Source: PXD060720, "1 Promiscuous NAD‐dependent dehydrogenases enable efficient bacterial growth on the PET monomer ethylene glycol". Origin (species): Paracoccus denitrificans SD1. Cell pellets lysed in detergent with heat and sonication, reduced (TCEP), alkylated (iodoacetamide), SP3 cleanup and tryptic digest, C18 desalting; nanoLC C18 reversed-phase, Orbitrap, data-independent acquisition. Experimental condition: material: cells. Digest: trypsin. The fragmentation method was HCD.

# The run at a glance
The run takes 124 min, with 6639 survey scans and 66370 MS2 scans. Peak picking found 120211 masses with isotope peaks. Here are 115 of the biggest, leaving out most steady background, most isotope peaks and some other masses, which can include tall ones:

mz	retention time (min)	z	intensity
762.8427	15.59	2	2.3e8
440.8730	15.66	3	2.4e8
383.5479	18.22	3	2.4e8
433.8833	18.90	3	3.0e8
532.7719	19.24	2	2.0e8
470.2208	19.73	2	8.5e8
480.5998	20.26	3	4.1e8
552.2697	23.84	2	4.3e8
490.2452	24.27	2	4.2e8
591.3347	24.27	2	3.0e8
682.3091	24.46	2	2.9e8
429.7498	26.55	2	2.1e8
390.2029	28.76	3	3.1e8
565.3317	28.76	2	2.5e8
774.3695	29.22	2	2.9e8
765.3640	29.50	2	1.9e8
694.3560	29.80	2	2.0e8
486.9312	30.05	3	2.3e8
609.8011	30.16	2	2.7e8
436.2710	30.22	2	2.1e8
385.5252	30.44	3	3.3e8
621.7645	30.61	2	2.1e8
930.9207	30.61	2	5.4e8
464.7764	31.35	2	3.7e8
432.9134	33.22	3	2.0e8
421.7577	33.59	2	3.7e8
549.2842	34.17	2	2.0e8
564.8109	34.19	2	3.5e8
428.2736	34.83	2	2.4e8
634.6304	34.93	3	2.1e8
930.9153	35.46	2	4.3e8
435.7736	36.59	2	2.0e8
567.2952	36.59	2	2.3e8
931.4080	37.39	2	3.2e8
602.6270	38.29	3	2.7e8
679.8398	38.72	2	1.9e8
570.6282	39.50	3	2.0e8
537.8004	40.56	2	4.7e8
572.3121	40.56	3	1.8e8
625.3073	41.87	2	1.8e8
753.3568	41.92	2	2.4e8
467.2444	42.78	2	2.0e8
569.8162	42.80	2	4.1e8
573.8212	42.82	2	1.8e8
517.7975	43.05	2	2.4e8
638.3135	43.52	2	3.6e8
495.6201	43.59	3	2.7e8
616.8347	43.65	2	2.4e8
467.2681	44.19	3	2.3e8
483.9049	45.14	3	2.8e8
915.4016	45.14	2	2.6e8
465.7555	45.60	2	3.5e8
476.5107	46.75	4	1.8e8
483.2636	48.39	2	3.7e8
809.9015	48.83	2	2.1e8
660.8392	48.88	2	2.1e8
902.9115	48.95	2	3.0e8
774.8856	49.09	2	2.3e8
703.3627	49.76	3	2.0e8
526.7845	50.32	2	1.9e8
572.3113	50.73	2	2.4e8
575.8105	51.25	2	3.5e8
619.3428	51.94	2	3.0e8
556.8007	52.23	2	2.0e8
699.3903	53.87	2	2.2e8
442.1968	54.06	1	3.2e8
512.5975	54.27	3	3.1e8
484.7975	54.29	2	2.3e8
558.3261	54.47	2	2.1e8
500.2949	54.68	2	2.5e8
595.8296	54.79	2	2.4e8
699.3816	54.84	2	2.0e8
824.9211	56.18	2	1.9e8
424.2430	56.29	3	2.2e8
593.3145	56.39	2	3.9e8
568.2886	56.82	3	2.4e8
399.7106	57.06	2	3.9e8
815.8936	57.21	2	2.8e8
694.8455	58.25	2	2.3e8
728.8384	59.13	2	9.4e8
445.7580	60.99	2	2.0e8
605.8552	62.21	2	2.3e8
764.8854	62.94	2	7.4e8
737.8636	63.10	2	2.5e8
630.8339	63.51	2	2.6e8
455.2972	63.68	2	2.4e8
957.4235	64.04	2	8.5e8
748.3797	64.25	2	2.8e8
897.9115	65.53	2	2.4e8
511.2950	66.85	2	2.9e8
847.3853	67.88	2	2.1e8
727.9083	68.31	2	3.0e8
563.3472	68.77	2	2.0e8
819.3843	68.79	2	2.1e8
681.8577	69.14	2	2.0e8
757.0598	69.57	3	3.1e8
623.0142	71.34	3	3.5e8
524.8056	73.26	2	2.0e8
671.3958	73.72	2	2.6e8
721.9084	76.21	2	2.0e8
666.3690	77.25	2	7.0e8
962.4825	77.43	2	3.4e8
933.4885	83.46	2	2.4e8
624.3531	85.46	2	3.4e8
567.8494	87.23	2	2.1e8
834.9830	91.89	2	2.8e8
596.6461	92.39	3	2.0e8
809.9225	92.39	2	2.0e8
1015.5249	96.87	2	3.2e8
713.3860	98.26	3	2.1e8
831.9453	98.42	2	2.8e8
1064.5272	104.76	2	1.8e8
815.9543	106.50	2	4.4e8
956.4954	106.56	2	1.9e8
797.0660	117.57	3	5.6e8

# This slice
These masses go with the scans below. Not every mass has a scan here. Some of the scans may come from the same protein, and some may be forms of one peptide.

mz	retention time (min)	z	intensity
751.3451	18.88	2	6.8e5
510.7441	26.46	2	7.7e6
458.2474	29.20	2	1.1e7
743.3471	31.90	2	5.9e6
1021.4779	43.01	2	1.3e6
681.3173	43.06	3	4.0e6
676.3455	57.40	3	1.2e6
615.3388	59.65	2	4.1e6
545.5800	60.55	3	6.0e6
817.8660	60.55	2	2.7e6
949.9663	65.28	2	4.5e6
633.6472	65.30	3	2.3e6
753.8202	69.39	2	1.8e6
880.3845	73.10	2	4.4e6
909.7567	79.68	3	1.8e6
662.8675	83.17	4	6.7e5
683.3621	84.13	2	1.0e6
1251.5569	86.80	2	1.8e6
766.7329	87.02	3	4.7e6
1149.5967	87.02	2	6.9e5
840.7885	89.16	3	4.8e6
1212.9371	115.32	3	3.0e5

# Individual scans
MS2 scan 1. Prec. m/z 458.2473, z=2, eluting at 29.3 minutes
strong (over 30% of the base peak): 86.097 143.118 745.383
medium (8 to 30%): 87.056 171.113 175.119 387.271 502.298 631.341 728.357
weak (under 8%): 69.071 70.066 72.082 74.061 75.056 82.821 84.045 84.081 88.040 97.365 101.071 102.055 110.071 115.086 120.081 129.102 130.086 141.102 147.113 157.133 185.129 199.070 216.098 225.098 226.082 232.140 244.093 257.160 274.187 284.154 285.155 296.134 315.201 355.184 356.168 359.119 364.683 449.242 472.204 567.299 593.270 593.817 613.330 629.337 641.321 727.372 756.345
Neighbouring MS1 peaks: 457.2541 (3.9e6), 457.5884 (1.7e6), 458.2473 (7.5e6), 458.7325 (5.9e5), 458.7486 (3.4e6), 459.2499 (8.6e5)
Sequences that fit:
#1 GINEDIVR [near certain, 99%]
Source protein: Iron-regulated ABC transporter membrane component SufB (Pden_3964, A1B936)
Peak annotations: y1 175.119 | y2 274.187 | y3 387.271 | y4 502.298 | y5 631.341 | y6 745.383 | b2 171.113 | b3 285.155 | y5-H2O 613.330 | y6-H2O 727.372 | y6-NH3 728.357 | y6-NH3²⁺ 364.683 | a2 143.118 | a3 257.160 | precursor-H2O²⁺ 449.242 | int. NE-CO 216.098 | int. NE-H2O 226.082 | int. NE 244.093 | int. NED 359.119 | int. INED 472.204 | immonium V 72.082 | immonium E-H2O 84.045 | immonium L/I 86.097 | immonium N 87.056 | immonium D 88.040 | immonium E 102.055

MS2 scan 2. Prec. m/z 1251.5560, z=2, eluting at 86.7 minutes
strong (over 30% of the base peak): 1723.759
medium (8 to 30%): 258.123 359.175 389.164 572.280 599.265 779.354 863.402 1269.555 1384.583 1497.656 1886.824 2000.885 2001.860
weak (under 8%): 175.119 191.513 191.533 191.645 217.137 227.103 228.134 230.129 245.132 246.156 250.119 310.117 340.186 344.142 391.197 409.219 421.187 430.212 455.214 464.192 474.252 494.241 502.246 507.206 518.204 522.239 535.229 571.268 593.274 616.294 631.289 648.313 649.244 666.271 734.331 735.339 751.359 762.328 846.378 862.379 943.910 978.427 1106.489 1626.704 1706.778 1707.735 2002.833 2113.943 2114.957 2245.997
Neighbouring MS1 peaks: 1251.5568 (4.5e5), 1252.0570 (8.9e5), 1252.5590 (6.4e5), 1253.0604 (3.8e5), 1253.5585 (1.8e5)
Sequences that fit:
#1 WAMLNYPEIDYQDQYYYAR [near certain, 99%]
Source protein: Iron-regulated ABC transporter membrane component SufB (Pden_3964, A1B936)
Peak annotations: y1 175.119 | y2 246.156 | y3 409.219 | y4 572.280 | y5 735.339 | y6 863.402 | y7 978.427 | y8 1106.489 | y9 1269.555 | y10 1384.583 | y11 1497.656 | y12 1626.704 | y13 1723.759 | y13²⁺ 862.379 | y14 1886.824 | y14²⁺ 943.910 | y15 2000.885 | y16 2113.943 | b2 258.123 | b3 389.164 | b4 502.246 | b5 616.294 | b6 779.354 | y6-NH3 846.378 | b5-NH3 599.265 | b6-NH3 762.328 | a2 230.129 | a4 474.252 | a6 751.359 | int. ML-CO 217.137 | int. PE 227.103 | int. LN 228.134 | int. ML 245.132 | int. PEI 340.186 | int. MLN 359.175 | int. LNY 391.197 | int. AMLN 430.212 | int. PEID 455.214 | int. MLNY 522.239 | y16 isotope 2114.957

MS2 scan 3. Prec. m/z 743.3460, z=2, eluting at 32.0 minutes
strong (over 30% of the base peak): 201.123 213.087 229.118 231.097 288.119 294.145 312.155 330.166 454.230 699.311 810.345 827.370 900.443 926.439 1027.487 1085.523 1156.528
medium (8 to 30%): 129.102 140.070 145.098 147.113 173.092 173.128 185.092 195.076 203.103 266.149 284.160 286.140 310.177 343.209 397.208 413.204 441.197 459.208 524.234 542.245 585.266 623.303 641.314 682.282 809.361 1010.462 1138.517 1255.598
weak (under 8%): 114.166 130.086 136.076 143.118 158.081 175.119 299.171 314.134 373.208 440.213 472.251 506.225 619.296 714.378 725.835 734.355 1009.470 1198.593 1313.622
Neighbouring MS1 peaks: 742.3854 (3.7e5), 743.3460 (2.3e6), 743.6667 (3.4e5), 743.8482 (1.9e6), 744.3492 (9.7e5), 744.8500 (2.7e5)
Sequences that fit:
#1 ETVETVQNMGSYK [near certain, 99%]
Source protein: Iron-regulated ABC transporter membrane component SufB (Pden_3964, A1B936)
Peak annotations: y1 147.113 | y2 310.177 | y3 397.208 | y4 454.230 | y5 585.266 | y6 699.311 | y7 827.370 | y8 926.439 | y9 1027.487 | y10 1156.528 | y11 1255.598 | b2 231.097 | b3 330.166 | b4 459.208 | y1-H2O 129.102 | y1-NH3 130.086 | y6-NH3 682.282 | y7-H2O 809.361 | y7-NH3 810.345 | y9-H2O 1009.470 | y9-NH3 1010.462 | y10-H2O 1138.517 | y11-H2O²⁺ 619.296 | b2-H2O 213.087 | b3-H2O 312.155 | b4-H2O 441.197 | b5-H2O 542.245 | b6-H2O 641.314 | a2 203.103 | int. TV-CO 173.128 | int. TV 201.123 | int. VE 229.118 | immonium Y 136.076

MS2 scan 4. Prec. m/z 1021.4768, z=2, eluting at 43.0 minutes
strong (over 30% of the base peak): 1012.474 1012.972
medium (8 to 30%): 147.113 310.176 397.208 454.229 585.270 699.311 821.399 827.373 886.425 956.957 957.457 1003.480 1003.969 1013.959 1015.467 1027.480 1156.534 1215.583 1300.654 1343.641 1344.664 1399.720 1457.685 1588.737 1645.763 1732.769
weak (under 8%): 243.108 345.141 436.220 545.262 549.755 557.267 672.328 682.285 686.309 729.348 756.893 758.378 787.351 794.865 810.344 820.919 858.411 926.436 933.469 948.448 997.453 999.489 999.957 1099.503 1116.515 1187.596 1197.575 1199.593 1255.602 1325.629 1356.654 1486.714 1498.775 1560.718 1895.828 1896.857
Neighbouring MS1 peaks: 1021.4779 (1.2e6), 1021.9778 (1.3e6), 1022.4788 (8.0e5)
Compared with scan 3, this peptide measures about 556.26 Da heavier. Shared peaks include that scan's y4, y5, y6, y7, y8, y9, y10 and y11. Shifted by that mass: that scan's b2 to 787.351 (b7 here), b3 to 886.425 (b8 here), b4 to 1015.467 (b9 here).
Sequences that fit:
#1 EGVDRETVETVQNMGSYK [near certain, 99%]
Source protein: Iron-regulated ABC transporter membrane component SufB (Pden_3964, A1B936)
Peak annotations: y1 147.113 | y2 310.176 | y3 397.208 | y4 454.229 | y5 585.270 | y6 699.311 | y7 827.373 | y8 926.436 | y9 1027.480 | y10 1156.534 | y11 1255.602 | y12 1356.654 | y14²⁺ 821.399 | y17²⁺ 956.957 | b5 557.267 | b6 686.309 | b7 787.351 | b8 886.425 | b9 1015.467 | b10 1116.515 | b11 1215.583 | b12 1343.641 | b12²⁺ 672.328 | b13 1457.685 | b13²⁺ 729.348 | b14 1588.737 | b14²⁺ 794.865 | b16 1732.769 | b17 1895.828 | y4-H2O 436.220 | y6-NH3 682.285 | y7-NH3 810.344 | y17-NH3²⁺ 948.448 | b9-H2O 997.453 | b10-H2O²⁺ 549.755 | b11-H2O 1197.575 | b12-H2O 1325.629 | a11 1187.596 | precursor-H2O²⁺ 1012.474 | precursor-NH3²⁺ 1012.972 | int. QN 243.108 | y17²⁺ isotope 957.457

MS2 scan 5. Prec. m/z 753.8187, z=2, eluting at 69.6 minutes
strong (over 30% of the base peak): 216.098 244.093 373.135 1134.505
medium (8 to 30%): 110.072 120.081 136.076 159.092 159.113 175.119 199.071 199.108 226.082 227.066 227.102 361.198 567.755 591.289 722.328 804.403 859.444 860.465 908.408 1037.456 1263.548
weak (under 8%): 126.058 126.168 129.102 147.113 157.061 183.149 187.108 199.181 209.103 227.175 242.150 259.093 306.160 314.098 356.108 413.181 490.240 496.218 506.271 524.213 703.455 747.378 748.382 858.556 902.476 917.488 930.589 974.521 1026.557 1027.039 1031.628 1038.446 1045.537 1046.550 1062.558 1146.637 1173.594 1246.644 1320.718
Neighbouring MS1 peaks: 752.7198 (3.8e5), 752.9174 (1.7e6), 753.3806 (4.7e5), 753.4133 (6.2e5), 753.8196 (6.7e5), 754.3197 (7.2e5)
Sequences that fit:
#1 NEEPEWMTEWR [near certain, 99%]
Source protein: Iron-regulated ABC transporter membrane component SufB (Pden_3964, A1B936)
Peak annotations: y1 175.119 | y2 361.198 | y3 490.240 | y4 591.289 | y5 722.328 | y6 908.408 | y7 1037.456 | y8 1134.505 | y8²⁺ 567.755 | y9 1263.548 | b2 244.093 | b3 373.135 | b2-H2O 226.082 | b2-NH3 227.066 | b3-NH3 356.108 | a2 216.098 | int. EP-CO 199.108 | int. EP 227.102 | int. EE 259.093 | int. PEW 413.181 | immonium W 159.092

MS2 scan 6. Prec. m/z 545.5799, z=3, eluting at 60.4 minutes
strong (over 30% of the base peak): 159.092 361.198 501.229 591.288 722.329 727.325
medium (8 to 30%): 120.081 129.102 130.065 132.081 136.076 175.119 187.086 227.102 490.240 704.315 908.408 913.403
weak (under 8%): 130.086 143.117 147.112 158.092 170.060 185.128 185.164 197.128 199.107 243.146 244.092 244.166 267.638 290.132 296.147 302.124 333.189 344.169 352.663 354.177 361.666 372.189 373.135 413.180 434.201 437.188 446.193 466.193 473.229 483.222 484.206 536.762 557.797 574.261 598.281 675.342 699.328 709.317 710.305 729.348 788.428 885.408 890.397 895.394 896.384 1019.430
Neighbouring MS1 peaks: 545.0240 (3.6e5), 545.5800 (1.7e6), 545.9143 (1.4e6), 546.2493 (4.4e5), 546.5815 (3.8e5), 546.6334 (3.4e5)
Compared with scan 5, this peptide measures about 128.10 Da heavier. Shared peaks include that scan's y1, y2, y3, y4, y5 and y6. Moved by the same mass: that scan's b2 to 372.189 (b3 here), b3 to 501.229 (b4 here).
Sequences that fit:
#1 KNEEPEWMTEWR [near certain, 99%]
Source protein: Iron-regulated ABC transporter membrane component SufB (Pden_3964, A1B936)
Peak annotations: y1 175.119 | y2 361.198 | y3 490.240 | y4 591.288 | y4²⁺ 296.147 | y5 722.329 | y5²⁺ 361.666 | y6 908.408 | b2 243.146 | b3 372.189 | b4 501.229 | b5 598.281 | b6 727.325 | b7 913.403 | y1-NH3 158.092 | y2-NH3 344.169 | y4-NH3 574.261 | y5-H2O 704.315 | y5-H2O²⁺ 352.663 | y6-H2O 890.397 | y6-NH3²⁺ 446.193 | y7-H2O 1019.430 | b3-H2O 354.177 | b4-H2O 483.222 | b4-NH3 484.206 | b6-H2O 709.317 | b6-NH3 710.305 | b7-H2O 895.394 | b7-NH3 896.384 | a6 699.328 | a7 885.408 | int. EP-CO 199.107 | int. EP 227.102 | int. NE 244.092 | int. NEE 373.135 | int. PEW 413.180 | immonium W 159.092

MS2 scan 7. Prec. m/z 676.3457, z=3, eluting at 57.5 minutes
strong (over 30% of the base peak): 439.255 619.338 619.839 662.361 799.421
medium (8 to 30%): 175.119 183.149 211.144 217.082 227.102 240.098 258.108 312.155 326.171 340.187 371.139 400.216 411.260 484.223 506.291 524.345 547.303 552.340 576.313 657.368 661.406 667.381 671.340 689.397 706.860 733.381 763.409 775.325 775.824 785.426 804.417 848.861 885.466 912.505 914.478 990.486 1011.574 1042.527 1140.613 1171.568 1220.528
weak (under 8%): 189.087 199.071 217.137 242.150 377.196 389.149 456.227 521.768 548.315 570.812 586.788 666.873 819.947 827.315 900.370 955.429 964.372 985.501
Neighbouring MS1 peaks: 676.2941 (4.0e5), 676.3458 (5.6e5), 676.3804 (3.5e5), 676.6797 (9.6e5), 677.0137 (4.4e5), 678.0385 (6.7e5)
Sequences that fit:
#1 EQMILAGIEGAEGAPAEGRK [near certain, 99%]
Source protein: Iron-regulated ABC transporter membrane component SufB (Pden_3964, A1B936)
Peak annotations: y6 657.368 | y8 785.426 | y11²⁺ 521.768 | y12 1171.568 | y14²⁺ 671.340 | y15²⁺ 706.860 | y16²⁺ 763.409 | y17²⁺ 819.947 | y18²⁺ 885.466 | b2 258.108 | b3 389.149 | b9 985.501 | b10 1042.527 | b2-H2O 240.098 | b3-H2O 371.139 | b4-H2O 484.223 | int. LAG 242.150
Apparently also in the isolation window: LPEVLHPYLGGR (2+, m/z 675.88): y1 175.119 | b2 211.144 | b3 340.187 | b4 439.255 | b5 552.340 | y6 662.361 | b6 689.397 | y7 799.421 | y8 912.505 | y9 1011.574 | y10 1140.613

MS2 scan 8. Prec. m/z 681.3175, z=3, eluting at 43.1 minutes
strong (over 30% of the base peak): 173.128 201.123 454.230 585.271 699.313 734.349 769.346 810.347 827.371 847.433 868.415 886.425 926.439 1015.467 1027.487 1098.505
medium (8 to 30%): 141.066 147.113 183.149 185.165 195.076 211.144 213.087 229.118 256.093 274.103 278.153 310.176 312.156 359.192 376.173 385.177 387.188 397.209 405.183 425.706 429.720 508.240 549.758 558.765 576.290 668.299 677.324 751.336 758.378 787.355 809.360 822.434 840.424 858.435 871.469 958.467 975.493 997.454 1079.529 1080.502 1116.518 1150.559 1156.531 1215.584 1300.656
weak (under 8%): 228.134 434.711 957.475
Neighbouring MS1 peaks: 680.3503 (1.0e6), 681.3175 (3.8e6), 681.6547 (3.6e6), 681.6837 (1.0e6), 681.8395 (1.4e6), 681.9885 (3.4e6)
Same neutral mass as scan 4, at another charge and at about the same time. Shared peaks include scan 4's y3, y4, y5, y6, y7, y8, y9 and y10.
Sequences that fit:
#1 EGVDRETVETVQNMGSYK [very likely, 90%]
Source protein: Iron-regulated ABC transporter membrane component SufB (Pden_3964, A1B936)
Peak annotations: y1 147.113 | y2 310.176 | y3 397.209 | y4 454.230 | y5 585.271 | y6 699.313 | y7 827.371 | y8 926.439 | y9 1027.487 | y10 1156.531 | b7 787.355 | b8 886.425 | b9 1015.467 | b9²⁺ 508.240 | b10 1116.518 | b10²⁺ 558.765 | b11 1215.584 | y7-H2O 809.360 | y7-NH3 810.347 | y7-H2O²⁺ 405.183 | y13-H2O²⁺ 734.349 | b6-H2O 668.299 | b7-H2O 769.346 | b7-H2O²⁺ 385.177 | b8-H2O 868.415 | b8-H2O²⁺ 434.711 | b9-H2O 997.454 | b10-H2O 1098.505 | b10-H2O²⁺ 549.758 | a8 858.435 | int. TV-CO 173.128 | int. TV 201.123 | int. VQ 228.134 | int. VE 229.118

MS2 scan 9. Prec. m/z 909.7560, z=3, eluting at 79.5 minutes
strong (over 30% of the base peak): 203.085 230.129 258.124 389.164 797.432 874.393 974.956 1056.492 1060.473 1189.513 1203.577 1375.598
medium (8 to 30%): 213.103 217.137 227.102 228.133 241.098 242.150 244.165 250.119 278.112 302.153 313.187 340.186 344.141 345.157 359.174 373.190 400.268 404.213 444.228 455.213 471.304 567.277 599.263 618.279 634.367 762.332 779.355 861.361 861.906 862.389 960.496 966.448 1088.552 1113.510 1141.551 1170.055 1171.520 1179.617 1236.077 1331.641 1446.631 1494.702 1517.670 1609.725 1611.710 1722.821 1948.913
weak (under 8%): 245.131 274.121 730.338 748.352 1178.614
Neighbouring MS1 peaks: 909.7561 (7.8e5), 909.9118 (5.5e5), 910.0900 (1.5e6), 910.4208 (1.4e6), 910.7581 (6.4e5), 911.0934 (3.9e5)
Relative to scan 2, this peptide measures about 225.15 Da heavier. Recurring here: that scan's b2, b3 and b6. Moved by the same mass: that scan's y1 to 400.268 (y3 here), y2 to 471.304 (y4 here), y3 to 634.367 (y5 here), y4 to 797.432 (y6 here), y5 to 960.496 (y7 here).
Sequences that fit:
#1 WAMLNYPEIDYQDQYYYARPK [near certain, 99%]
Source protein: Iron-regulated ABC transporter membrane component SufB (Pden_3964, A1B936)
Peak annotations: y2 244.165 | y3 400.268 | y4 471.304 | y5 634.367 | y6 797.432 | y7 960.496 | y8 1088.552 | y9 1203.577 | y10 1331.641 | y11 1494.702 | y12 1609.725 | y13 1722.821 | y13²⁺ 861.906 | y15 1948.913 | y15²⁺ 974.956 | y16²⁺ 1056.492 | y17²⁺ 1113.510 | y18²⁺ 1170.055 | b2 258.124 | b3 389.164 | b6 779.355 | y15-NH3²⁺ 966.448 | b5-NH3 599.263 | b6-NH3 762.332 | a2 230.129 | int. ML-CO 217.137 | int. PE 227.102 | int. LN 228.133 | int. ML 245.131 | int. NY-CO 250.119 | int. NY 278.112 | int. PEI 340.186 | int. MLN 359.174 | int. PEID 455.213 | int. PEIDY 618.279
Apparently also in the isolation window: MAVAAWEWGSYYGEAK (2+, m/z 909.91): b2 203.085 | b3 302.153 | b4 373.190 | y4 404.213 | b5 444.228 | y5 567.277 | y6 730.338 | y8 874.393 | y9 1060.473 | y10 1189.513 | y11 1375.598 | y12 1446.631 | y13 1517.670

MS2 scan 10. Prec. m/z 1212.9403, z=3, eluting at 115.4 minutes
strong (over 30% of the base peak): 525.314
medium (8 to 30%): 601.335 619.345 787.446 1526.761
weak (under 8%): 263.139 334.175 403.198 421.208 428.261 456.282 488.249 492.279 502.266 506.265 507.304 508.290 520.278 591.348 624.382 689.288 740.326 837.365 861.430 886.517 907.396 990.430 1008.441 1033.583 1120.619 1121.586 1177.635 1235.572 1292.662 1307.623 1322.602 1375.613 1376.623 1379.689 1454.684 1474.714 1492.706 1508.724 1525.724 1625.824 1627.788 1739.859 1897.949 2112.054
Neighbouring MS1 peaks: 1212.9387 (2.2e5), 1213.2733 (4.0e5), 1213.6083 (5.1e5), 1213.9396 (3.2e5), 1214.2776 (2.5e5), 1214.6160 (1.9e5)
Sequences that fit:
#1 YLGSVVPQSDNFFATLNSAVFSDGSFVYVPPGVR [near certain, 99%]
Source protein: Iron-regulated ABC transporter membrane component SufB (Pden_3964, A1B936)
Peak annotations: y4 428.261 | y5 525.314 | y6 624.382 | y7 787.446 | y8 886.517 | y9 1033.583 | y10 1120.619 | y11 1177.635 | y12 1292.662 | y13 1379.689 | y14 1526.761 | y15 1625.824 | y18 1897.949 | y20 2112.054 | b3 334.175 | b4 421.208 | b5 520.278 | b6 619.345 | b12 1307.623 | b13 1454.684 | b14 1525.724 | b16 1739.859 | y5-NH3 508.290 | b4-H2O 403.198 | b5-H2O 502.266 | b6-H2O 601.335 | a5 492.279 | a6 591.348 | int. VY 263.139 | int. PQSDNF 689.288

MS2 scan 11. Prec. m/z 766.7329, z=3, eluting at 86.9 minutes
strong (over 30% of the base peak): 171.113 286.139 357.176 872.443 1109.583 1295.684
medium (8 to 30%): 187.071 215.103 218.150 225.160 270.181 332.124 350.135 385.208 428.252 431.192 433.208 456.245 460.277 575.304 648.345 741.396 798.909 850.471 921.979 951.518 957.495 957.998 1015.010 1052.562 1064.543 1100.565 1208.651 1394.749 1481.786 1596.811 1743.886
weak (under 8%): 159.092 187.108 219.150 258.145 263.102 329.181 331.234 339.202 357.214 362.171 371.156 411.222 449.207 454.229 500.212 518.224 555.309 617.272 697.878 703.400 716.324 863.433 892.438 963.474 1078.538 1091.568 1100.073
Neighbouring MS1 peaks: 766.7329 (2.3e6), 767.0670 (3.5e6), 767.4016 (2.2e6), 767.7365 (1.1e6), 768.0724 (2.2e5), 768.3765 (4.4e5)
Sequences that fit:
#1 VAVDAVFDSVSVGTTFKDELAK [near certain, 99%]
Source protein: Iron-regulated ABC transporter membrane component SufB (Pden_3964, A1B936)
Peak annotations: y2 218.150 | y3 331.234 | y4 460.277 | y5 575.304 | y6 703.400 | y7 850.471 | y8 951.518 | y9 1052.562 | y10 1109.583 | y11 1208.651 | y12 1295.684 | y12²⁺ 648.345 | y13 1394.749 | y13²⁺ 697.878 | y14 1481.786 | y14²⁺ 741.396 | y15 1596.811 | y15²⁺ 798.909 | y16 1743.886 | y16²⁺ 872.443 | y17²⁺ 921.979 | y18²⁺ 957.495 | y19²⁺ 1015.010 | y20²⁺ 1064.543 | b2 171.113 | b3 270.181 | b4 385.208 | b5 456.245 | b6 555.309 | y10-H2O 1091.568 | y16-H2O²⁺ 863.433 | a4 357.214 | a5 428.252 | int. DA 187.071 | int. SV 187.108 | int. VD 215.103 | int. VGT 258.145 | int. FD 263.102 | int. AVD 286.139 | int. FDS-H2O 332.124 | int. FDS 350.135 | int. AVDA 357.176 | int. VFD 362.171 | int. DAVF 433.208 | y18²⁺ isotope 957.998

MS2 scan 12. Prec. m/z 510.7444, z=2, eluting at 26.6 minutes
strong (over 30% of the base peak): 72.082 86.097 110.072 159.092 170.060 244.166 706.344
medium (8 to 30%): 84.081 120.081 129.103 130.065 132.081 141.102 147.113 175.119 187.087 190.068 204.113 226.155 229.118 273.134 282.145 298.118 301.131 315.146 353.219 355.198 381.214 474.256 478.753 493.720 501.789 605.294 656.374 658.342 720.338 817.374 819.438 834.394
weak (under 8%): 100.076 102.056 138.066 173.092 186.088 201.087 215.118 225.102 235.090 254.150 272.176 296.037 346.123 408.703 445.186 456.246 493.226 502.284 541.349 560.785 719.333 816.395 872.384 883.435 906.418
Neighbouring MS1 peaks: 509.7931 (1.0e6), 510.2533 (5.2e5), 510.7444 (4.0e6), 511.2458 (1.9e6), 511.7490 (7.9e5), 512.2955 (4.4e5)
Sequences that fit:
#1 WQTMTEPK [near certain, 99%]
Source protein: Iron-regulated ABC transporter membrane component SufB (Pden_3964, A1B936)
Peak annotations: y1 147.113 | y2 244.166 | y4 474.256 | y5 605.294 | y6 706.344 | b2 315.146 | y1-H2O 129.103 | y2-H2O 226.155 | y3-H2O 355.198 | y4-H2O 456.246 | y4-NH3²⁺ 229.118 | y7-H2O 816.395 | y7-NH3 817.374 | y7-H2O²⁺ 408.703 | b2-NH3 298.118 | immonium K-NH3 84.081 | immonium E 102.056 | immonium W 159.092

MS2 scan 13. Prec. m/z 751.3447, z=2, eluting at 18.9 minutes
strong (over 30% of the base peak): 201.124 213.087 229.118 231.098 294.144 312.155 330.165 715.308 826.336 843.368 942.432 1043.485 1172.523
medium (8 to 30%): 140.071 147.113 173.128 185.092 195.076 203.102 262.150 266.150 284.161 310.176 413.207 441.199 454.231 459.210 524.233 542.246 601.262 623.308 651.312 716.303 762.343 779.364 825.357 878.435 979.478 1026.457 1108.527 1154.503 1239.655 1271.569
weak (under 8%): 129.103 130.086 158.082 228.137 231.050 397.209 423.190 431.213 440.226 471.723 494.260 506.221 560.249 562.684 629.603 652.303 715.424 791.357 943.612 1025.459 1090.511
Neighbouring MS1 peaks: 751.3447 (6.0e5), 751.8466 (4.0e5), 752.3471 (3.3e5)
Against scan 3, this peptide measures about 16.00 Da heavier. The peaks in common include scan 3's b2, b3, b4, y1, y2, y3 and y4. Moved by the same mass: that scan's y5 to 601.262, y6 to 715.308, y7 to 843.368, y8 to 942.432, y9 to 1043.485.
Sequences that fit:
#1 ETVETVQNM(+15.99)GSYK [near certain, 99%]
Source protein: Iron-regulated ABC transporter membrane component SufB (Pden_3964, A1B936)
Peak annotations: y1 147.113 | y2 310.176 | y3 397.209 | y4 454.231 | y5 601.262 | y6 715.308 | y7 843.368 | y8 942.432 | y8²⁺ 471.723 | y9 1043.485 | y10 1172.523 | b2 231.098 | b3 330.165 | b4 459.210 | b5 560.249 | y1-H2O 129.103 | y1-NH3 130.086 | y6-CH4SO 651.312 | y7-CH4SO 779.364 | y7-H2O 825.357 | y7-NH3 826.336 | y8-CH4SO 878.435 | y9-H2O 1025.459 | y9-NH3 1026.457 | y10-CH4SO 1108.527 | y10-H2O 1154.503 | b2-H2O 213.087 | b3-H2O 312.155 | b4-H2O 441.199 | b5-H2O 542.246 | a2 203.102 | a4 431.213 | int. TV-CO 173.128 | int. TV 201.124 | int. VE 229.118

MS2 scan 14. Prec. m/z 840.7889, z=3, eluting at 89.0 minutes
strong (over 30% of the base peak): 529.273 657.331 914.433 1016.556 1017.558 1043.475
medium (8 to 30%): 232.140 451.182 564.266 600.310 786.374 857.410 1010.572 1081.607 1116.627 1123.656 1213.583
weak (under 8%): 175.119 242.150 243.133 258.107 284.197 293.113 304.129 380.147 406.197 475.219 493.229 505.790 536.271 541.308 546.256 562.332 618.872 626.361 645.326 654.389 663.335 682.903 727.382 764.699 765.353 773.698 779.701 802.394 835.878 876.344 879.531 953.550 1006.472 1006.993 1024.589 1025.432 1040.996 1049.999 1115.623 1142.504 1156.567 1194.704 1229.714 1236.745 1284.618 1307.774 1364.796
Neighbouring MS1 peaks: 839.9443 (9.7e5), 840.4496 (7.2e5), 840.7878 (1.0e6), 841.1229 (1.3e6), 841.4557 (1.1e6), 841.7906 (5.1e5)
Sequences that fit:
#1 LGIPLKEQMILAGIEGAEGAPAEGR [near certain, 99%]
Source protein: Iron-regulated ABC transporter membrane component SufB (Pden_3964, A1B936)
Peak annotations: y1 175.119 | y2 232.140 | y5 529.273 | y6 600.310 | y7 657.331 | y8 786.374 | y9 857.410 | y10 914.433 | y11 1043.475 | y12 1156.567 | y13 1213.583 | y14 1284.618 | b3 284.197 | b8 879.531 | b9 1010.572 | b9²⁺ 505.790 | b10 1123.656 | b10²⁺ 562.332 | b11 1236.745 | b11²⁺ 618.872 | b12 1307.774 | b12²⁺ 654.389 | b13 1364.796 | b13²⁺ 682.903 | int. LAG 242.150 | int. IE 243.133 | int. EQ 258.107 | int. PLKEQM 727.382
Apparently also in the isolation window: ASYELVPGLVLSGSMR (2+, m/z 839.94): b4 451.182 | b5 564.266 | b6 663.335 | y10 1016.556 | y11 1115.623

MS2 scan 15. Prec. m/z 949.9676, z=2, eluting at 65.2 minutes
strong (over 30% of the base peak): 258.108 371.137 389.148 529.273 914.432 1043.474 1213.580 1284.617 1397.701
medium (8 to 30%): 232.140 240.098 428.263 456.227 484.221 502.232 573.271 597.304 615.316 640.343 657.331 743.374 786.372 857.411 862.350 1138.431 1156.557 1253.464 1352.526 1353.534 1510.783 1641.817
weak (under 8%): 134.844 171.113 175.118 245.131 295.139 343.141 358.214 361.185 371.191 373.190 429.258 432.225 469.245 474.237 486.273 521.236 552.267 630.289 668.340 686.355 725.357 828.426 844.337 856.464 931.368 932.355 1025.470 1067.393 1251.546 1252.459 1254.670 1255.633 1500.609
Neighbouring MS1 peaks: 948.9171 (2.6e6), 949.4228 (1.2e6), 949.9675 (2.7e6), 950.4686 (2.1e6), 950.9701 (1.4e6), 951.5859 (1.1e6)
Against scan 7, the neutral mass is about 128.09 Da lighter. Recurring here: scan 7's b2 and b3. Moved by the same mass: scan 7's y6 to 529.273 (y5 here), y8 to 657.331 (y7 here), y12 to 1043.474 (y11 here).
Sequences that fit:
#1 EQMILAGIEGAEGAPAEGR [near certain, 99%]
Source protein: Iron-regulated ABC transporter membrane component SufB (Pden_3964, A1B936)
Peak annotations: y1 175.118 | y2 232.140 | y3 361.185 | y5 529.273 | y7 657.331 | y8 786.372 | y9 857.411 | y10 914.432 | y11 1043.474 | y12 1156.557 | y13 1213.580 | y14 1284.617 | y15 1397.701 | y16 1510.783 | y17 1641.817 | b2 258.108 | b3 389.148 | b4 502.232 | b5 615.316 | b6 686.355 | b7 743.374 | b8 856.464 | y11-H2O 1025.470 | b2-H2O 240.098 | b3-H2O 371.137 | b4-H2O 484.221 | b5-H2O 597.304 | b6-H2O 668.340 | a4 474.237 | int. GI 171.113 | int. MI 245.131 | int. MIL 358.214 | int. AGIE 371.191 | int. QMI 373.190 | int. QMIL 486.273

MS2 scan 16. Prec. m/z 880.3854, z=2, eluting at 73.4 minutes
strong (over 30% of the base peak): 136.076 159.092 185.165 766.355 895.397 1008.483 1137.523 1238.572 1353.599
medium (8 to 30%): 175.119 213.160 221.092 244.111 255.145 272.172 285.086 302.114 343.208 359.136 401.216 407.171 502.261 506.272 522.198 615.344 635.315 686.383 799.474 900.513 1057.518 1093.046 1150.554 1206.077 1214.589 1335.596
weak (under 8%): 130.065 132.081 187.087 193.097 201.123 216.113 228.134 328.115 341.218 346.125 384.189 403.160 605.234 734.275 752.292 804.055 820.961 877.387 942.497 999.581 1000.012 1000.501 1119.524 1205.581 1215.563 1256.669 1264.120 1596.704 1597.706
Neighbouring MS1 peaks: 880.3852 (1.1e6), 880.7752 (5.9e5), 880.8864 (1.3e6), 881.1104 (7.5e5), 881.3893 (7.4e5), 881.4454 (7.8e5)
Sequences that fit:
#1 YGWDTEIEMEYAPR [near certain, 99%]
Source protein: Iron-regulated ABC transporter membrane component SufB (Pden_3964, A1B936)
Peak annotations: y1 175.119 | y2 272.172 | y3 343.208 | y4 506.272 | y5 635.315 | y6 766.355 | y7 895.397 | y8 1008.483 | y9 1137.523 | y10 1238.572 | y11 1353.599 | y13 1596.704 | b2 221.092 | b3 407.171 | b4 522.198 | b6 752.292 | y2-NH3 255.145 | y7-H2O 877.387 | y9-H2O 1119.524 | y11-H2O 1335.596 | b5-H2O 605.234 | b6-H2O 734.275 | a2 193.097 | int. WD 302.114 | int. DTE-H2O 328.115 | int. DTE 346.125 | int. GWD 359.136 | int. WDT 403.160 | immonium Y 136.076 | immonium W 159.092 | y13 isotope 1597.706
Apparently also in the isolation window: IVQDADDQDRVEQEVTLALTPER (3+, m/z 880.78): b2 213.160 | b3 341.218 | y3 401.216 | y4 502.261 | y5 615.344 | y6 686.383 | y8 900.513 | y9 999.581

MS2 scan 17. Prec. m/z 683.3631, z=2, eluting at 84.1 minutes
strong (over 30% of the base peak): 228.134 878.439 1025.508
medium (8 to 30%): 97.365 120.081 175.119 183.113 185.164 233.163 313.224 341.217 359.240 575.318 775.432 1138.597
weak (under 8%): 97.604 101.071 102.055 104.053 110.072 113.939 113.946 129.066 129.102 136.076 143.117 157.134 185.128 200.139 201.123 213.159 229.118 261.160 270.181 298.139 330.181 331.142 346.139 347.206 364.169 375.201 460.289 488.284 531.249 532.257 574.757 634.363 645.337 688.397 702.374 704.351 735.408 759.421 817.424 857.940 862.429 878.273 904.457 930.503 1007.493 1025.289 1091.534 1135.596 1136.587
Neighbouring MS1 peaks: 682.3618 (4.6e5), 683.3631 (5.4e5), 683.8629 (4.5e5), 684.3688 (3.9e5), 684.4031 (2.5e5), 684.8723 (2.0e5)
Sequences that fit:
#1 AGVIFCSISEAIR [very likely, 90%]
Source protein: Iron-regulated ABC transporter membrane component SufB (Pden_3964, A1B936)
Peak annotations: y1 175.119 | y3 359.240 | y5 575.318 | y6 688.397 | y7 775.432 | y9 1025.508 | y10 1138.597 | b2 129.066 | b3 228.134 | b4 341.217 | b5 488.284 | b9 878.439 | b10 1007.493 | a2 101.071 | a3 200.139 | a4 313.224 | a5 460.289 | int. AI-CO 157.134 | int. SI-H2O 183.113 | int. AI 185.128 | int. VI-CO 185.164 | int. SI 201.123 | int. VI 213.159 | int. IF-CO 233.163 | int. IF 261.160 | int. GVI 270.181 | int. IFC 364.169 | immonium E 102.055 | immonium F 120.081

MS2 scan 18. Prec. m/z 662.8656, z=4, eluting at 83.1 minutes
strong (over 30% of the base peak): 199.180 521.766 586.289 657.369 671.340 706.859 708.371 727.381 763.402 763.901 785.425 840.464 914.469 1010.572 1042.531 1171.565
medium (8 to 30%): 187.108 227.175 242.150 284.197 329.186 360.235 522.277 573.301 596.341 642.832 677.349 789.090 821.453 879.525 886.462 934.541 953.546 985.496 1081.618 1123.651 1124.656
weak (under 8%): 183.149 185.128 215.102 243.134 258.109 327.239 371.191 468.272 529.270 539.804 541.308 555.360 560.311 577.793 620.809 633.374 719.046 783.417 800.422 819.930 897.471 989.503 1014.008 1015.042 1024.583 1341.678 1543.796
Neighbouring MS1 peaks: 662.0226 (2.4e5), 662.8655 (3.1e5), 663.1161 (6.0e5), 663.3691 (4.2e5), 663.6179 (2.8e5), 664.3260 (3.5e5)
Against scan 14, this peptide measures about 128.09 Da heavier. Recurring here: that scan's b3, b8, b9 and b10. Moved by the same mass: scan 14's y2 to 360.235 (y3 here), y5 to 657.369 (y6 here), y7 to 785.425 (y8 here), y8 to 914.469 (y9 here), y9 to 985.496 (y10 here).
Sequences that fit:
#1 LGIPLKEQMILAGIEGAEGAPAEGRK [near certain, 99%]
Source protein: Iron-regulated ABC transporter membrane component SufB (Pden_3964, A1B936)
Peak annotations: y3 360.235 | y5 560.311 | y6 657.369 | y6²⁺ 329.186 | y8 785.425 | y9 914.469 | y10 985.496 | y11 1042.531 | y11²⁺ 521.766 | y12 1171.565 | y12²⁺ 586.289 | y13²⁺ 642.832 | y14 1341.678 | y14²⁺ 671.340 | y15²⁺ 706.859 | y16²⁺ 763.402 | y20²⁺ 1014.008 | y21³⁺ 719.046 | y23³⁺ 789.090 | b3 284.197 | b8 879.525 | b9 1010.572 | b10 1123.651 | int. LA 185.128 | int. IL-CO 199.180 | int. IL 227.175 | int. LAG 242.150 | int. IE 243.134 | int. EQ 258.109 | int. AGIE 371.191 | int. PLKEQ 596.341 | int. PLKEQM 727.381 | y16²⁺ isotope 763.901 | b10 isotope 1124.656

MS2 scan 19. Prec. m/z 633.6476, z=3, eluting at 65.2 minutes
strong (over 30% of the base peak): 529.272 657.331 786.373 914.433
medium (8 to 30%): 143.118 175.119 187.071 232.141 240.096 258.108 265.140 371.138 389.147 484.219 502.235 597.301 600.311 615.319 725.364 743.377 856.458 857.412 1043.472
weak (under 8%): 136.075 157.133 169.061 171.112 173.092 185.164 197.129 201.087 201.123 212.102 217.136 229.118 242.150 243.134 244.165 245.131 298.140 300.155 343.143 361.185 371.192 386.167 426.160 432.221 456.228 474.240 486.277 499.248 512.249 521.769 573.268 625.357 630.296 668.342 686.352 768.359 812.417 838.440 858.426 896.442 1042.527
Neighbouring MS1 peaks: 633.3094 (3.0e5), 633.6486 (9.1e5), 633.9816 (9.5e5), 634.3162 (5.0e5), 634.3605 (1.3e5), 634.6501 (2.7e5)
The same neutral mass as scan 15, in a different charge state and at about the same time. The peaks in common include that scan's y2, y3, y5, y7, y8, y9, y10 and y11.
Sequences that fit:
#1 EQMILAGIEGAEGAPAEGR [near certain, 99%]
Source protein: Iron-regulated ABC transporter membrane component SufB (Pden_3964, A1B936)
Peak annotations: y1 175.119 | y2 232.141 | y3 361.185 | y4 432.221 | y5 529.272 | y5²⁺ 265.140 | y6 600.311 | y7 657.331 | y8 786.373 | y9 857.412 | y10 914.433 | y11 1043.472 | b2 258.108 | b3 389.147 | b4 502.235 | b5 615.319 | b6 686.352 | b7 743.377 | b8 856.458 | b10 1042.527 | y5-NH3 512.249 | y8-H2O 768.359 | y17-H2O²⁺ 812.417 | b2-H2O 240.096 | b3-H2O 371.138 | b4-H2O 484.219 | b5-H2O 597.301 | b6-H2O 668.342 | b7-H2O 725.364 | b8-H2O 838.440 | a4 474.240 | int. GI-CO 143.118 | int. EG-H2O 169.061 | int. GI 171.112 | int. AE-CO 173.092 | int. EG 187.071 | int. AE 201.087 | int. MI-CO 217.136 | int. LAG 242.150 | int. IE 243.134 | int. MI 245.131 | int. PAE 298.140 | int. GIE 300.155 | int. AGIE 371.192 | int. QMIL 486.277

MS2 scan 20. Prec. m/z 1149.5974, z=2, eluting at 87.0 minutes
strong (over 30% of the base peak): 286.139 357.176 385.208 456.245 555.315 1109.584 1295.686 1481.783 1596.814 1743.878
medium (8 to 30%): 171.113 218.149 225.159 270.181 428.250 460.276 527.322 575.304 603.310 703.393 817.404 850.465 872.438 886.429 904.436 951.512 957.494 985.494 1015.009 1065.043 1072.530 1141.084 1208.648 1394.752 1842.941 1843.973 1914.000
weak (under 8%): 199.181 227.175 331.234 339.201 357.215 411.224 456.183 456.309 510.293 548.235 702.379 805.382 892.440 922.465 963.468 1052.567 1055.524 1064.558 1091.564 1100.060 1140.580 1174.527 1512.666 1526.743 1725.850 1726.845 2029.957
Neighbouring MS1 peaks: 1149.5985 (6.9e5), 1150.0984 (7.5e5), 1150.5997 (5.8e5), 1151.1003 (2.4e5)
The same neutral mass as scan 11, in a different charge state and at about the same time. Shared peaks include that scan's y13, y14, y15, y16, y16²⁺, y18²⁺, y19²⁺ and y20²⁺.
Sequences that fit:
#1 VAVDAVFDSVSVGTTFKDELAK [near certain, 99%]
Source protein: Iron-regulated ABC transporter membrane component SufB (Pden_3964, A1B936)
Peak annotations: y2 218.149 | y3 331.234 | y4 460.276 | y5 575.304 | y6 703.393 | y7 850.465 | y8 951.512 | y9 1052.567 | y10 1109.584 | y11 1208.648 | y12 1295.686 | y13 1394.752 | y14 1481.783 | y15 1596.814 | y16 1743.878 | y16²⁺ 872.438 | y17 1842.941 | y18 1914.000 | y18²⁺ 957.494 | y19²⁺ 1015.009 | y20²⁺ 1064.558 | y21²⁺ 1100.060 | b2 171.113 | b3 270.181 | b4 385.208 | b5 456.245 | b6 555.315 | b7 702.379 | b8 817.404 | b9 904.436 | y10-H2O 1091.564 | y16-H2O 1725.850 | y16-NH3 1726.845 | y20-H2O²⁺ 1055.524 | b9-H2O 886.429 | b10-H2O 985.494 | b11-H2O 1072.530 | a4 357.215 | a5 428.250 | a6 527.322 | precursor-H2O²⁺ 1140.580 | precursor-NH3²⁺ 1141.084 | int. AVD 286.139 | int. AVDA 357.176

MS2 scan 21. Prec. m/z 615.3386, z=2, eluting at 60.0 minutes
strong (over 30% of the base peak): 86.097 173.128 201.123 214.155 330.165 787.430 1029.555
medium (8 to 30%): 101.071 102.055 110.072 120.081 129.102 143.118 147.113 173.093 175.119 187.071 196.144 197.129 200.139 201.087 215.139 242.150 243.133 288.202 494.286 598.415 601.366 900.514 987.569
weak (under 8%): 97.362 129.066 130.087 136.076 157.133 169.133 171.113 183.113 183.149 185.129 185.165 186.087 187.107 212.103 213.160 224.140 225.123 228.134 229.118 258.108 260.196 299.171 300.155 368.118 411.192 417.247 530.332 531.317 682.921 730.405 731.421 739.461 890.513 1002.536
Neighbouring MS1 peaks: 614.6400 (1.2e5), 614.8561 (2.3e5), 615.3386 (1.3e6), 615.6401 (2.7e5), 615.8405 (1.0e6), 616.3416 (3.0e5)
Sequences that fit:
#1 TVEIGEAIEIR [near certain, 99%]
Source protein: Iron-regulated ABC transporter membrane component SufB (Pden_3964, A1B936)
Peak annotations: y1 175.119 | y2 288.202 | y3 417.247 | y4 530.332 | y5 601.366 | y6 730.405 | y7 787.430 | y8 900.514 | y9 1029.555 | b2 201.123 | b3 330.165 | b2-H2O 183.113 | a2 173.128 | int. IG-CO 143.118 | int. AI-CO 157.133 | int. IG 171.113 | int. EA-CO 173.093 | int. AI 185.129 | int. GE 187.071 | int. EA 201.087 | int. EI-CO 215.139 | int. EI-H2O 225.123 | int. VE 229.118 | int. EI 243.133 | int. GEA 258.108 | int. EIG 300.155 | immonium L/I 86.097 | immonium E 102.055

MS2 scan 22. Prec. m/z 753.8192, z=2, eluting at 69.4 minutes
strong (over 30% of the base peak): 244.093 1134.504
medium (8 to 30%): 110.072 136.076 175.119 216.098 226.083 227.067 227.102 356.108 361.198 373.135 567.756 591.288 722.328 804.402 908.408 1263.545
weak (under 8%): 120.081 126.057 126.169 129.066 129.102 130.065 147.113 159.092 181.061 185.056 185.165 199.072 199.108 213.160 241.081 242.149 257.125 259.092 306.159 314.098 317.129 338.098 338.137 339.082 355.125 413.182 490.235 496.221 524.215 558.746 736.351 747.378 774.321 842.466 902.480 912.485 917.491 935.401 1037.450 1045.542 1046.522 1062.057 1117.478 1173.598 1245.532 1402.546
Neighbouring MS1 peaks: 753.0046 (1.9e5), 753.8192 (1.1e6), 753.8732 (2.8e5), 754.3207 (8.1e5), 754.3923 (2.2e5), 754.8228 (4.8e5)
Same precursor as scan 5 and at about the same time. Recurring here: scan 5's y2, y4, y5, y6, y7, y8, y8²⁺ and y9.
Sequences that fit:
#1 NEEPEWMTEWR [near certain, 99%]
Source protein: Iron-regulated ABC transporter membrane component SufB (Pden_3964, A1B936)
Peak annotations: y1 175.119 | y2 361.198 | y4 591.288 | y5 722.328 | y6 908.408 | y7 1037.450 | y8 1134.504 | y8²⁺ 567.756 | y9 1263.545 | b2 244.093 | b3 373.135 | y8-NH3 1117.478 | y8-H2O²⁺ 558.746 | y9-H2O 1245.532 | b2-H2O 226.083 | b2-NH3 227.067 | b3-H2O 355.125 | b3-NH3 356.108 | a2 216.098 | int. EP-CO 199.108 | int. EP 227.102 | int. EE-H2O 241.081 | int. EE 259.092 | int. PEW 413.182 | immonium W 159.092

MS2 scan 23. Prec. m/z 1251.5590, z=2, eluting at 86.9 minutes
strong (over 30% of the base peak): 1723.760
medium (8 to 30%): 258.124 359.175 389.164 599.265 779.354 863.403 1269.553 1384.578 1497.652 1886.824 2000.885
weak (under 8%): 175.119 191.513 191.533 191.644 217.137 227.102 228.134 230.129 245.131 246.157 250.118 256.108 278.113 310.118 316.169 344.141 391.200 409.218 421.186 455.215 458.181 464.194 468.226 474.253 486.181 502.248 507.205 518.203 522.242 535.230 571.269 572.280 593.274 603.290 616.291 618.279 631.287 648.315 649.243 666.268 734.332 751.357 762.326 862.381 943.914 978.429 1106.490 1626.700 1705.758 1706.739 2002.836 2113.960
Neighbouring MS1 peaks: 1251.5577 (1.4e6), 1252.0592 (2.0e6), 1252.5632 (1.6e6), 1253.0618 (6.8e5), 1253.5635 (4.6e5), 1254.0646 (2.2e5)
Same precursor as scan 2 and at about the same time. Shared peaks include that scan's y10, y11, y12, y13, y13²⁺, y14, y14²⁺ and y16.
Sequences that fit:
#1 WAMLNYPEIDYQDQYYYAR [near certain, 99%]
Source protein: Iron-regulated ABC transporter membrane component SufB (Pden_3964, A1B936)
Peak annotations: y1 175.119 | y2 246.157 | y3 409.218 | y4 572.280 | y6 863.403 | y7 978.429 | y8 1106.490 | y9 1269.553 | y10 1384.578 | y11 1497.652 | y12 1626.700 | y13 1723.760 | y13²⁺ 862.381 | y14 1886.824 | y14²⁺ 943.914 | y16 2113.960 | b2 258.124 | b3 389.164 | b4 502.248 | b5 616.291 | b6 779.354 | y13-H2O 1705.758 | y13-NH3 1706.739 | b5-NH3 599.265 | b6-NH3 762.326 | a2 230.129 | a4 474.253 | a6 751.357 | int. ML-CO 217.137 | int. PE 227.102 | int. LN 228.134 | int. ML 245.131 | int. NY-CO 250.118 | int. NY 278.113 | int. AML 316.169 | int. MLN 359.175 | int. LNY 391.200 | int. PEID 455.215 | int. PEIDY 618.279

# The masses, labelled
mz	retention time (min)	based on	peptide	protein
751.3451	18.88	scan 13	ETVETVQNM(+15.99)GSYK	Iron-regulated ABC transporter membrane component SufB (A1B936)
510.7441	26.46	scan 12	WQTMTEPK	Iron-regulated ABC transporter membrane component SufB (A1B936)
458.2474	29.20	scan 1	GINEDIVR	Iron-regulated ABC transporter membrane component SufB (A1B936)
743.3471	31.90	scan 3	ETVETVQNMGSYK	Iron-regulated ABC transporter membrane component SufB (A1B936)
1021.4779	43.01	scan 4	EGVDRETVETVQNMGSYK	Iron-regulated ABC transporter membrane component SufB (A1B936)
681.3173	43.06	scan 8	EGVDRETVETVQNMGSYK	Iron-regulated ABC transporter membrane component SufB (A1B936)
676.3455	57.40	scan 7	EQMILAGIEGAEGAPAEGRK	Iron-regulated ABC transporter membrane component SufB (A1B936)
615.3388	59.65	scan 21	TVEIGEAIEIR	Iron-regulated ABC transporter membrane component SufB (A1B936)
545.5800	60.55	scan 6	KNEEPEWMTEWR	Iron-regulated ABC transporter membrane component SufB (A1B936)
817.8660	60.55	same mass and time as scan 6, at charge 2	KNEEPEWMTEWR	Iron-regulated ABC transporter membrane component SufB (A1B936)
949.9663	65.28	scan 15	EQMILAGIEGAEGAPAEGR	Iron-regulated ABC transporter membrane component SufB (A1B936)
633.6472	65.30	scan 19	EQMILAGIEGAEGAPAEGR	Iron-regulated ABC transporter membrane component SufB (A1B936)
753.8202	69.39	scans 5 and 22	NEEPEWMTEWR	Iron-regulated ABC transporter membrane component SufB (A1B936)
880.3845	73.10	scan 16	YGWDTEIEMEYAPR	Iron-regulated ABC transporter membrane component SufB (A1B936)
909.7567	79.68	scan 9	WAMLNYPEIDYQDQYYYARPK	Iron-regulated ABC transporter membrane component SufB (A1B936)
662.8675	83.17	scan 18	LGIPLKEQMILAGIEGAEGAPAEGRK	Iron-regulated ABC transporter membrane component SufB (A1B936)
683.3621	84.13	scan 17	AGVIFCSISEAIR	Iron-regulated ABC transporter membrane component SufB (A1B936)
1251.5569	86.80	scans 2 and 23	WAMLNYPEIDYQDQYYYAR	Iron-regulated ABC transporter membrane component SufB (A1B936)
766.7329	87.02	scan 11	VAVDAVFDSVSVGTTFKDELAK	Iron-regulated ABC transporter membrane component SufB (A1B936)
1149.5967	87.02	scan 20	VAVDAVFDSVSVGTTFKDELAK	Iron-regulated ABC transporter membrane component SufB (A1B936)
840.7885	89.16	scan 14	LGIPLKEQMILAGIEGAEGAPAEGR	Iron-regulated ABC transporter membrane component SufB (A1B936)
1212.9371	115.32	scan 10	YLGSVVPQSDNFFATLNSAVFSDGSFVYVPPGVR	Iron-regulated ABC transporter membrane component SufB (A1B936)

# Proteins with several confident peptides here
- Scans 1, 2, 3, 4, 5, 6, 7, 8, 9, 10, 11, 12, 13, 14, 15, 16, 17, 18, 19, 20, 21, 22 and 23: 17 peptides of Iron-regulated ABC transporter membrane component SufB (Pden_3964, A1B936). These scans cover residues 2-52, 57-68, 75-103, 126-186 and 195-228 of its 508 residues.